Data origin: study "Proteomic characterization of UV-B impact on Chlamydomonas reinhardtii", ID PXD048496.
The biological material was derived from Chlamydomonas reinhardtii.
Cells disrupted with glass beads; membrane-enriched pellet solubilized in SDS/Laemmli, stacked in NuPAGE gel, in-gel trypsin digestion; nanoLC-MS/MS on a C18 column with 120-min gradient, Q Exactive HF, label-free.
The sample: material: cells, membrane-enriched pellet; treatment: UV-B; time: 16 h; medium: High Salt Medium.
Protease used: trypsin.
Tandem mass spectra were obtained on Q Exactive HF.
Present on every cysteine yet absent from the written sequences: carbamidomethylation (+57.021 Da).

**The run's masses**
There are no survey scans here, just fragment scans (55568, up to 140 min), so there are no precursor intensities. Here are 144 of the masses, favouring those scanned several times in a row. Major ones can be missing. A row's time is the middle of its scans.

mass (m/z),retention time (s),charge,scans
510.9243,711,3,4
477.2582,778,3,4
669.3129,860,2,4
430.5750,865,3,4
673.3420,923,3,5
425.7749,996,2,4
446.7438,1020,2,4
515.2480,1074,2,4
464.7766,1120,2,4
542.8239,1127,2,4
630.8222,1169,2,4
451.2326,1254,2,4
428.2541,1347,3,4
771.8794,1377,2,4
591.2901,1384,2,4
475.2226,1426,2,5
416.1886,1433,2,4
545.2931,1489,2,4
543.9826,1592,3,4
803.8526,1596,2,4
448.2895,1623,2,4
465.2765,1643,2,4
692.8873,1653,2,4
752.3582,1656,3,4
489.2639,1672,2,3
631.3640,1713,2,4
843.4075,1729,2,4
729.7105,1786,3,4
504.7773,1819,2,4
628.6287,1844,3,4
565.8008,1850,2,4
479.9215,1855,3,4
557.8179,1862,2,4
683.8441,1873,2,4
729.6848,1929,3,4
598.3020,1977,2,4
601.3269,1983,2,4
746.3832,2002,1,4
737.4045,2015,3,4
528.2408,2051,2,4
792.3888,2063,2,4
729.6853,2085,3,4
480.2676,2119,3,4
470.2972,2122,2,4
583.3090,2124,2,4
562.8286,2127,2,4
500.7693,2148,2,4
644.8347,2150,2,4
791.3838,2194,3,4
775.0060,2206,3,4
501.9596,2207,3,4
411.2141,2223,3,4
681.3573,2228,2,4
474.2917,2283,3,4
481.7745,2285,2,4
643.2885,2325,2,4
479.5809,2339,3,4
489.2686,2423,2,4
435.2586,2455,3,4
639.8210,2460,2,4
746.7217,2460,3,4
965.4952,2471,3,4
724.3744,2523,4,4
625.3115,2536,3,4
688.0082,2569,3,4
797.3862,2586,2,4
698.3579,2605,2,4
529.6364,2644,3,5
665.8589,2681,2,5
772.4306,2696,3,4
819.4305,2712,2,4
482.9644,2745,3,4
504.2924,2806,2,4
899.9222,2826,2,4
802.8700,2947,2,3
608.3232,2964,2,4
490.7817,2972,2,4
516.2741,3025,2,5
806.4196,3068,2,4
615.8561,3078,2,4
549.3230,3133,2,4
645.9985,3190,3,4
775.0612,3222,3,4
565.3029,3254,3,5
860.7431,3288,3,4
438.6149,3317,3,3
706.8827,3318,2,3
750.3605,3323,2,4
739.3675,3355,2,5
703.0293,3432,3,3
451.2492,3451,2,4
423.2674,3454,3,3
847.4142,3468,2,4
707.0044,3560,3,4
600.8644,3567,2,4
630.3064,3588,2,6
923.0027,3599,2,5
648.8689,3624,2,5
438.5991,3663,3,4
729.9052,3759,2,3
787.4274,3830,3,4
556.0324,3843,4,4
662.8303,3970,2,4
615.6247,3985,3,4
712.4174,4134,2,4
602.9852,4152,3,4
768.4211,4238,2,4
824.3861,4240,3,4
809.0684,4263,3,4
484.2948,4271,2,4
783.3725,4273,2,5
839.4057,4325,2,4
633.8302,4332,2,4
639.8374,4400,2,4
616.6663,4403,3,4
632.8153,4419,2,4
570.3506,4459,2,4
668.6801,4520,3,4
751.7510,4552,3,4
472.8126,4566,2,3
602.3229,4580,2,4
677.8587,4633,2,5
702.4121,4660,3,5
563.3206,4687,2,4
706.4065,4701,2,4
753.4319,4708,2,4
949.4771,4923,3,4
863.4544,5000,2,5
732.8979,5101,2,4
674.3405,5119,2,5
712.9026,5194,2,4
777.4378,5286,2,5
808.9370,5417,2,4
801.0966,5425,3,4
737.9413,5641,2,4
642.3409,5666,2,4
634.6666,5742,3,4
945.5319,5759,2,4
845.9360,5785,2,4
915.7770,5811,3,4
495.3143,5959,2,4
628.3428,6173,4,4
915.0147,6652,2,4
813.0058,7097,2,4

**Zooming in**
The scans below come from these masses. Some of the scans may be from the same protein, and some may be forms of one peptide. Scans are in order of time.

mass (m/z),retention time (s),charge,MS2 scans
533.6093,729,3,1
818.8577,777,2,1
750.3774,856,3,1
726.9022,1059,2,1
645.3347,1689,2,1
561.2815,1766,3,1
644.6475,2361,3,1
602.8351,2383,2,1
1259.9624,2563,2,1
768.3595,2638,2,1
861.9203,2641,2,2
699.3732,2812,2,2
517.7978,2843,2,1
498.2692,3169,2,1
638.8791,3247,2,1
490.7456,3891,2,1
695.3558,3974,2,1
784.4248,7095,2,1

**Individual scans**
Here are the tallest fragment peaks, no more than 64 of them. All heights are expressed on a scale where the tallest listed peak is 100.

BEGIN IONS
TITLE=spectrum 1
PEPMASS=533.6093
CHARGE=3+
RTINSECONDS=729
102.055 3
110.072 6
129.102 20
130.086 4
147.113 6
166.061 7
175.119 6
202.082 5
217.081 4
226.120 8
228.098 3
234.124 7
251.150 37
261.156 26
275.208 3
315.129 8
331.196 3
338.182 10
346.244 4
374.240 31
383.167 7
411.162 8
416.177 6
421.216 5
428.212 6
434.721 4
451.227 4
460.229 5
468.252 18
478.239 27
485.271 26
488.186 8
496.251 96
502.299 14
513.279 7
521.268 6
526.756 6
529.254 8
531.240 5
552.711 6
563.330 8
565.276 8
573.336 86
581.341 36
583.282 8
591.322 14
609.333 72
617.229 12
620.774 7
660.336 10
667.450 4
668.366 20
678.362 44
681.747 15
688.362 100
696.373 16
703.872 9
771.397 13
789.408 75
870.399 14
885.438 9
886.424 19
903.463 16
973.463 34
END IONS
Interpreted peaks:
688.362 → y6
496.251 → b5
573.336 → y5
789.408 → y7
609.333 → b6
678.362 → b7-H2O
251.150 → b2
581.341 → a6
973.463 → y9-NH3
374.240 → y3
478.239 → b5-H2O
261.156 → y2
485.271 → y4-NH3
129.102 → y1-H2O
886.424 → y8-NH3
696.373 → b7
591.322 → b6-H2O
502.299 → y4
771.397 → y7-H2O
338.182 → b3
885.438 → y8-H2O
315.129 → internal DAQ
383.167 → internal HSTG
147.113 → y1
110.072 → immonium H
416.177 → internal TDAQ
428.212 → internal DAQL
421.216 → b4-H2O
202.082 → internal SN
217.081 → internal TD
130.086 → y1-NH3
Hits:
- IHSTGISNTDAQLNK | very high, 99%
From: DNA-directed RNA polymerase (rpoA, A0A218N9C3)

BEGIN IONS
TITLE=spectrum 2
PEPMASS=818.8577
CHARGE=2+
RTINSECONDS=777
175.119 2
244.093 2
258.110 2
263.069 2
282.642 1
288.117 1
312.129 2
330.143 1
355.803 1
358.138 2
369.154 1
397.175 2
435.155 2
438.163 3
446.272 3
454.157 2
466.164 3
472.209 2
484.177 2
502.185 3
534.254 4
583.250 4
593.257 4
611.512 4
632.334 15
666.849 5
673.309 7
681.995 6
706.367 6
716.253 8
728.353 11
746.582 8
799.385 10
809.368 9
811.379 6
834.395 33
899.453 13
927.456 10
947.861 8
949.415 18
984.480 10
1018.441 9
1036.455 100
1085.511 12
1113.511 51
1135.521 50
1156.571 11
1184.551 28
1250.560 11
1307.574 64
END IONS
Interpreted peaks:
1036.455 → y10
1307.574 → y13
1135.521 → y11
834.395 → y8
949.415 → y9
632.334 → y6
1250.560 → y12
1018.441 → y10-H2O
583.250 → b8-H2O
502.185 → b7
446.272 → y4
484.177 → b7-H2O
175.119 → y1
312.129 → b5-H2O
244.093 → internal AGD
369.154 → b6-H2O
330.143 → b5
288.117 → internal ESA
Hits:
- GSGGAGDVSDSDGESALR | very high, 99%
From: VTT domain-containing protein (CHLRE_16g690350v5, A0A2K3CU74)

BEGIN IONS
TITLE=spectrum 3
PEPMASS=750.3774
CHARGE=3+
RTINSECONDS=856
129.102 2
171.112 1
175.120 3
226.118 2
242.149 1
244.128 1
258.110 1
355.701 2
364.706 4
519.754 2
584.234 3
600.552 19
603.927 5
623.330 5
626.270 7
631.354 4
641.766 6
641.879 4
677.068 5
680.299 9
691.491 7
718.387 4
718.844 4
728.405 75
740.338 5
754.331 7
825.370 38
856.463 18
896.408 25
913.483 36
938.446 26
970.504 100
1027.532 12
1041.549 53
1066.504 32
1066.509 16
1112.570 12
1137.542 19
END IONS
Interpreted peaks:
970.504 → y12
728.405 → y8
1041.549 → y13
825.370 → b9
913.483 → y11
938.446 → b10
1137.542 → b12
856.463 → y10
1066.509 → b11
1112.570 → y14
626.270 → b6
754.331 → b8
631.354 → y7
364.706 → y8^2
175.120 → y1
355.701 → y8-H2O^2
226.118 → internal GAP
242.149 → internal LQ
171.112 → b2
Hits:
- AVCSAHGAALQAAAGGGAPGTGVAAR | very high, 99%
From: UTP1m (UTP1m, D5LB17)

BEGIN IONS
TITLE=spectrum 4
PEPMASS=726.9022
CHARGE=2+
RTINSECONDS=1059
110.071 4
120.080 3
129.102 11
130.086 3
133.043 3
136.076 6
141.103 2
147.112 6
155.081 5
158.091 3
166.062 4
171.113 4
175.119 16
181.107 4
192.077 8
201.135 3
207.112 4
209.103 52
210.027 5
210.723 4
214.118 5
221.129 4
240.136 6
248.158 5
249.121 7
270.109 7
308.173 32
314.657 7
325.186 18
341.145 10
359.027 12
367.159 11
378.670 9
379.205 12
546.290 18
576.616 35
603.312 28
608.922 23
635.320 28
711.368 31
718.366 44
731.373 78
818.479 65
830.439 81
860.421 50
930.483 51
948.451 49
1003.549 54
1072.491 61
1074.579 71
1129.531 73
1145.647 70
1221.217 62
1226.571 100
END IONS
Interpreted peaks:
1074.579 → y11
1145.647 → y12
818.479 → y7
1003.549 → y10
209.103 → b2
308.173 → b3
635.320 → b8
325.186 → internal PVQ
379.205 → b4
129.102 → y1-H2O
147.112 → y1
248.158 → y2
110.071 → immonium H
181.107 → a2
130.086 → y1-NH3
120.080 → immonium F
Hits:
- AHVAAGGAPVQVFTK | very high, 99%
From: NADP-dependent oxidoreductase domain-containing protein (CHLRE_12g518900v5, A0A2K3D3Y6)

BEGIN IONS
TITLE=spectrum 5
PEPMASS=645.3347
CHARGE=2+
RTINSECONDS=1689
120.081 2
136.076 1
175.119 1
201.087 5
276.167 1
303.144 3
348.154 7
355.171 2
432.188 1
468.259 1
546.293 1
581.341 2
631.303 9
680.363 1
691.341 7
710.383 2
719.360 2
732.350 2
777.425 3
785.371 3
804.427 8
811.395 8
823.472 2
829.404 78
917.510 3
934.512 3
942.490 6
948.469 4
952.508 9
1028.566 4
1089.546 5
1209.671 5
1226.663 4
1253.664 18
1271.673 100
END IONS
Interpreted peaks: no assignments
Hits: not identified

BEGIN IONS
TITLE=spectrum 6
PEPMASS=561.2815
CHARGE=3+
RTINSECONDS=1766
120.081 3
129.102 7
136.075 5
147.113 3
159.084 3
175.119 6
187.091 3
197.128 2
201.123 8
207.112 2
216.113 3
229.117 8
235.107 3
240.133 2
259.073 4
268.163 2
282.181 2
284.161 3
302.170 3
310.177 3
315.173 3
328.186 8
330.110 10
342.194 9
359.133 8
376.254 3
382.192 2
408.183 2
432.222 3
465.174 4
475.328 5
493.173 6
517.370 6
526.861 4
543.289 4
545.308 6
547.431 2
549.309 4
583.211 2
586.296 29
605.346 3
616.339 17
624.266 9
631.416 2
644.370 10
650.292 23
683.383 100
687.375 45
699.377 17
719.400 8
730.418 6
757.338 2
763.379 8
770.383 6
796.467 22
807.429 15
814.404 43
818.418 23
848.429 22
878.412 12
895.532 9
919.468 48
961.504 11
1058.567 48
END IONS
Interpreted peaks: no assignments
Hits: no reliable match
Several fragments fit a peptide of similar m/z: SLTMAALEQR/2 at m/z 560.29, with y1 175.119, b2 201.123, b3 302.170, y3 432.222, y4 545.308, y5 616.339, y6 687.375, y7 818.418, y8 919.468

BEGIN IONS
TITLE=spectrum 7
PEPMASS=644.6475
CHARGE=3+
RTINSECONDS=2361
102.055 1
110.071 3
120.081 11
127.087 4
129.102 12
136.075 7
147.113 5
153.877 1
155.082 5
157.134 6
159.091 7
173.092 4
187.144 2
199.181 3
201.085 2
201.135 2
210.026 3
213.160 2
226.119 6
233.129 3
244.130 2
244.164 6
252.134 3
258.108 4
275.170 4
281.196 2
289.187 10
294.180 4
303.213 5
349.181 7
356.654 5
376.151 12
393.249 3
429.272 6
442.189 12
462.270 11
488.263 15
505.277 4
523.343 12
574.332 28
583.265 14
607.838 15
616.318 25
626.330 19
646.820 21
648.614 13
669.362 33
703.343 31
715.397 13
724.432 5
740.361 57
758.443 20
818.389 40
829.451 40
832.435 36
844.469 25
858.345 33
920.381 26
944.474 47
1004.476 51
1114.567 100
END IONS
Interpreted peaks:
1114.567 → y10
944.474 → y8
616.318 → y5
488.263 → y4
715.397 → y6
129.102 → y1-H2O
120.081 → immonium F
226.119 → internal AGP
147.113 → y1
155.082 → b2-H2O
173.092 → b2
294.180 → y2
110.071 → immonium H
Hits:
- TAGPATDGFGLDNVQGHFK | high, 90%
From: Nucleotide-diphospho-sugar transferase domain-containing protein (CHLRE_14g629000v5, A8IUY7)

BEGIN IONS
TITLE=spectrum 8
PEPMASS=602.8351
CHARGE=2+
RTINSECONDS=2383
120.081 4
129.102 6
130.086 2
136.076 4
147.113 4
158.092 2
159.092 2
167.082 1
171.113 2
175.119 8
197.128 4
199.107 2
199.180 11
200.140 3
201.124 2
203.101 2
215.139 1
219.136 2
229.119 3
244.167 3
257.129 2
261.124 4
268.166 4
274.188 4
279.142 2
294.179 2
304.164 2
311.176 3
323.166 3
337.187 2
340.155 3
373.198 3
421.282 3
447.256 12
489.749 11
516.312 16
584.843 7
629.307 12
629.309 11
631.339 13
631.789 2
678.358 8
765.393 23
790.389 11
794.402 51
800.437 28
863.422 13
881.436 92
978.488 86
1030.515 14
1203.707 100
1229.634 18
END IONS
Interpreted peaks:
881.436 → y7
978.488 → y8
794.402 → y6
516.312 → y4
863.422 → y7-H2O
631.339 → y5
199.180 → a2
489.749 → y8^2
175.119 → y1
136.076 → immonium Y
274.188 → y2
229.119 → internal DL
201.124 → internal DL-CO
158.092 → y1-NH3
Hits:
- LIPSYDLEVR | very high, 99%
From: Activator of Hsp90 ATPase AHSA1-like N-terminal domain-containing protein (CHLRE_03g199300v5, A0A2K3DZH5)

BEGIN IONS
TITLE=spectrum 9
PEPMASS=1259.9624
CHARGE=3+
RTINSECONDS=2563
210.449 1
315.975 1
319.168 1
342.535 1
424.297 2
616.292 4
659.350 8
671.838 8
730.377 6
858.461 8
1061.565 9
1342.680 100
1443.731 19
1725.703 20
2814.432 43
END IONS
Interpreted peaks:
1342.680 → y16
2814.432 → y31
659.350 → y7
671.838 → y16^2
730.377 → y8
319.168 → y3
Hits:
- VDDSIYAQAPAPEPVKVENPVSGAPGTSAAGAAPAATGSR at M+1 | low, 45%
- VDDSIYAQAPAPEPVKVEN(+0.98)PVSGAPGTSAAGAAPAATGSR | very low, 15%
From: Arf-GAP domain-containing protein (CHLRE_17g715350v5, A0A2K3CPX5), if the peptide is right

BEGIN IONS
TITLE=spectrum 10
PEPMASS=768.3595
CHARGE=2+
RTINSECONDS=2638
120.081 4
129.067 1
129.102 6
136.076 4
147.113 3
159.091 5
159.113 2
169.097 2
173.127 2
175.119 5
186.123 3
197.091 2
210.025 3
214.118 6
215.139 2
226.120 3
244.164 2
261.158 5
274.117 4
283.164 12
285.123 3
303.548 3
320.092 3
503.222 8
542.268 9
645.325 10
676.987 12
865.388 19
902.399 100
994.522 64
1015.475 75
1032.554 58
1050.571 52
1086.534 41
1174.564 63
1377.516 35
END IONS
Interpreted peaks:
902.399 → y8
1015.475 → y9
1086.534 → y10
542.268 → y4
503.222 → b6-H2O
175.119 → y1
120.081 → immonium F
274.117 → b3-H2O
136.076 → immonium Y
Hits:
- FSGASAISSADYFGR | high, 90%
From: Arf-GAP domain-containing protein (CHLRE_17g715350v5, A0A2K3CPX5)

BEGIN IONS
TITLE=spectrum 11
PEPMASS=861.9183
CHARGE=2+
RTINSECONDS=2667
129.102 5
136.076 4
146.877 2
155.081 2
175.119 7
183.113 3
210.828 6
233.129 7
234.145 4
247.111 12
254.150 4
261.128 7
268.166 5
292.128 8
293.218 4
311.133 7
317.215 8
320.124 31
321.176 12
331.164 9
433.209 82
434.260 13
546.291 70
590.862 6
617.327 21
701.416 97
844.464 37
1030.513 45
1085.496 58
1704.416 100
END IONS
Interpreted peaks:
701.416 → y7
434.260 → y4
247.111 → b2
321.176 → y3
268.166 → internal PGI
129.102 → y1-H2O
234.145 → y2
254.150 → internal VPG
183.113 → b2-CH4SO
Hits:
- VM(+15.99)LDM(+15.99)ADDVPGIISSK | high, 90%
From: Uncharacterized protein (CHLRE_02g097650v5, A8I274)

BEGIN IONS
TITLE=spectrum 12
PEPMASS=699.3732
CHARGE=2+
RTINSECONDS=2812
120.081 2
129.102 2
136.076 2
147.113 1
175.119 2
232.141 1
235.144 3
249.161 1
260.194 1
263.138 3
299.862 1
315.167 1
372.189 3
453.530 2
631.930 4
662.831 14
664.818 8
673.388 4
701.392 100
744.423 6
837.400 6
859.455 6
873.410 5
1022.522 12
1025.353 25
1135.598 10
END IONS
Interpreted peaks:
1022.522 → y10
1135.598 → y11
859.455 → y9
744.423 → y8
673.388 → y7
235.144 → a2
263.138 → b2
175.119 → y1
136.076 → immonium Y
Hits:
- VYLYDAASGAVLR | very high, 99%
From: Uncharacterized protein (CHLRE_10g425050v5, A0A2K3D9G3)

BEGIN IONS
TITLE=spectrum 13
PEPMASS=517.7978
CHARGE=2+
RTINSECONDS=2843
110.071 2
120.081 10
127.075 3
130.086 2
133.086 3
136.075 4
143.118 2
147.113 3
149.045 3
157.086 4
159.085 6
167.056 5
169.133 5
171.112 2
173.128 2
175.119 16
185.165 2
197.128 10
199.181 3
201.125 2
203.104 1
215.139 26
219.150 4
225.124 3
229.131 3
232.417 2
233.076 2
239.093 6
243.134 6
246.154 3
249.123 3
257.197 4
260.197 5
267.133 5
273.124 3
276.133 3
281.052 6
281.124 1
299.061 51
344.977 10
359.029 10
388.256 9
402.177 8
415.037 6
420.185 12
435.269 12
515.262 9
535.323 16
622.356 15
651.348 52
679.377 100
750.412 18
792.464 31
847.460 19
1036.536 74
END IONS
Interpreted peaks:
679.377 → y7
792.464 → y8
215.139 → a2
535.323 → y5
622.356 → y6
120.081 → immonium F
388.256 → y4
243.134 → b2
260.197 → y2
147.113 → y1
225.124 → b2-H2O
276.133 → internal FGA
130.086 → y1-NH3
Hits:
- ELLGSFGAIK | very high, 99%
From: Splicing factor U2af large subunit (CHLRE_09g391949v5, A0A2K3DE86)

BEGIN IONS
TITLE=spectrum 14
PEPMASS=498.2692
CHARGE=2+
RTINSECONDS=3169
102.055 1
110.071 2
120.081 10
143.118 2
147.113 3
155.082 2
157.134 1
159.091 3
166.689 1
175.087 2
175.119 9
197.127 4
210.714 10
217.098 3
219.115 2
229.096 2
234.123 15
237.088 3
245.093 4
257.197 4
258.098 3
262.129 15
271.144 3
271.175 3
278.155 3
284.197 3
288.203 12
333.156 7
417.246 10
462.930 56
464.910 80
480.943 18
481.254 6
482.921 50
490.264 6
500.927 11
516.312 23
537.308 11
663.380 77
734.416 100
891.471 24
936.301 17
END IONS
Interpreted peaks:
734.416 → y6
663.380 → y5
516.312 → y4
234.123 → a2
288.203 → y2
417.246 → y3
120.081 → immonium F
175.119 → y1
333.156 → b3
245.093 → b2-NH3
271.175 → y2-NH3
219.115 → internal FA
102.055 → immonium E
Hits:
- NFAFVELR | very high, 99%
From: Splicing factor U2af large subunit (CHLRE_09g391949v5, A0A2K3DE86)

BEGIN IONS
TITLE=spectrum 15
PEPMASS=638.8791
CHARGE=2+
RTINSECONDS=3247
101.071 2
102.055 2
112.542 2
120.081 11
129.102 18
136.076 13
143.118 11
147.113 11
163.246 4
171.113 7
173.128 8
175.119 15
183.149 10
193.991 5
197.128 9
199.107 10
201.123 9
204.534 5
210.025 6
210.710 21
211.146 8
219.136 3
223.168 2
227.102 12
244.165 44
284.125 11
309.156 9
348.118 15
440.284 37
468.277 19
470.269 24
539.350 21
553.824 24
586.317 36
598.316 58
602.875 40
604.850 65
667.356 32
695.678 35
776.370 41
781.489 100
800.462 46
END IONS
Interpreted peaks:
781.489 → y7
244.165 → y2
440.284 → y4
553.824 → y10^2
539.350 → y5
129.102 → y1-H2O
284.125 → internal GPE
143.118 → a2
147.113 → y1
171.113 → b2
102.055 → immonium E
Hits:
- LGPEVLEVPVPK | very high, 99%
From: Dynein regulatory complex protein 11 (DRC11, A8IHT2)

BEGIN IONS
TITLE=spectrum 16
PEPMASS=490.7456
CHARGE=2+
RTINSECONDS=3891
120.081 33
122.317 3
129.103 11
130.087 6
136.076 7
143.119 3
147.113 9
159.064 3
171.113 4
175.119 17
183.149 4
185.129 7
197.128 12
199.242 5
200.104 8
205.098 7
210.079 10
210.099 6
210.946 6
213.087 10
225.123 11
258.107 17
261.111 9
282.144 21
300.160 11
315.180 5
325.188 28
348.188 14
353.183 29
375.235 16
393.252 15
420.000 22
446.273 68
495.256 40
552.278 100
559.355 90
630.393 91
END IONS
Interpreted peaks:
552.278 → y6
495.256 → y5
120.081 → immonium F
282.144 → b3
348.188 → y4
129.103 → y1-H2O
147.113 → y1
130.087 → y1-NH3
Hits:
- (-17.03)-QGLFGFGGSK | very high, 99%
From: NADP-dependent oxidoreductase domain-containing protein (CHLRE_12g518900v5, A0A2K3D3Y6)

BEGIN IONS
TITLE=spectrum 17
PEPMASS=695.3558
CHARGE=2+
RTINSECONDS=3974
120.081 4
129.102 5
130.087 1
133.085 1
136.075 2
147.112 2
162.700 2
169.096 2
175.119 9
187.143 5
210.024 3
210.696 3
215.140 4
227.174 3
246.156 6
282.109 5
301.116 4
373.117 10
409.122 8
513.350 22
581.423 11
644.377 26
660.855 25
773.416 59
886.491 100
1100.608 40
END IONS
Interpreted peaks:
886.491 → y8
773.416 → y7
644.377 → y6
373.117 → b3-H2O
175.119 → y1
246.156 → y2
187.143 → internal TL-CO
215.140 → internal TL
227.174 → internal LL
Hits:
- ECTLLEGLVEAR | high, 90%
From: Uncharacterized protein (CHLRE_02g099150v5, A8I1Y7)

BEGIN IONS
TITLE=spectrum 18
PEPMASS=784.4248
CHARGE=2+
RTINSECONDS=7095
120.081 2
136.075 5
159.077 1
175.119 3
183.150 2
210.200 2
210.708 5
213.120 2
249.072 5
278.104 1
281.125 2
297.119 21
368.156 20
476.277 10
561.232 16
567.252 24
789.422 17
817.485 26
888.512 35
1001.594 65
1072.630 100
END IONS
Interpreted peaks:
1072.630 → y10
1001.594 → y9
888.512 → y8
817.485 → y7
567.252 → b6
297.119 → b3
368.156 → b4
476.277 → y4
175.119 → y1
Hits:
- (-17.03)-QANAQALADLLTSLR | very high, 99%
From: Uncharacterized protein (CHLRE_02g097650v5, A8I274)

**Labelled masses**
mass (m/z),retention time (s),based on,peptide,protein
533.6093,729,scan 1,IHSTGISNTDAQLNK,rpoA
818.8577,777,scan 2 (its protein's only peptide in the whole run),GSGGAGDVSDSDGESALR,VTT domain-containing protein (A0A2K3CU74) (rests on one peptide)
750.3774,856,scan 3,AVCSAHGAALQAAAGGGAPGTGVAAR,UTP1m
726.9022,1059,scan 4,AHVAAGGAPVQVFTK,NADP-dependent oxidoreductase domain-containing protein (A0A2K3D3Y6)
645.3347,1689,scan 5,unassigned,-
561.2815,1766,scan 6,unassigned,-
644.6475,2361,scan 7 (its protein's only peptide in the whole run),TAGPATDGFGLDNVQGHFK,Nucleotide-diphospho-sugar transferase domain-containing protein (A8IUY7) (rests on one peptide)
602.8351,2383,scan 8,LIPSYDLEVR,Activator of Hsp90 ATPase AHSA1-like N-terminal domain-containing protein (A0A2K3DZH5)
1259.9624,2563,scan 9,VDDSIYAQAPAPEPVKVENPVSGAPGTSAAGAAPAATGSR at M+1 (only a guess),"Arf-GAP domain-containing protein (A0A2K3CPX5), if the peptide is right"
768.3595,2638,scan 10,FSGASAISSADYFGR,Arf-GAP domain-containing protein (A0A2K3CPX5)
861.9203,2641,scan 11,VM(+15.99)LDM(+15.99)ADDVPGIISSK,Uncharacterized protein (A8I274)
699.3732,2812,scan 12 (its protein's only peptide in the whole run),VYLYDAASGAVLR,Uncharacterized protein (A0A2K3D9G3) (rests on one peptide)
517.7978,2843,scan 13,ELLGSFGAIK,Splicing factor U2af large subunit (A0A2K3DE86)
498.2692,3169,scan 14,NFAFVELR,Splicing factor U2af large subunit (A0A2K3DE86)
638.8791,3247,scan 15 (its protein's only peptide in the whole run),LGPEVLEVPVPK,DRC11 (rests on one peptide)
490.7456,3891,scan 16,(-17.03)-QGLFGFGGSK,NADP-dependent oxidoreductase domain-containing protein (A0A2K3D3Y6)
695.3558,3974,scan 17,ECTLLEGLVEAR,Uncharacterized protein (A8I1Y7)
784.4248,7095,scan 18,(-17.03)-QANAQALADLLTSLR,Uncharacterized protein (A8I274)

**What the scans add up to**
- Scans 4 and 16: 2 peptides of NADP-dependent oxidoreductase domain-containing protein (CHLRE_12g518900v5, A0A2K3D3Y6). These scans cover residues 107-121 and 256-265 of its 379 residues.
- Scans 11 and 18: 2 peptides of Uncharacterized protein (CHLRE_02g097650v5, A8I274). These scans cover residues 59-73 and 257-272 of its 421 residues.
- Scans 13 and 14: 2 peptides of Splicing factor U2af large subunit (CHLRE_09g391949v5, A0A2K3DE86). These scans cover residues 225-232 and 329-338 of its 539 residues.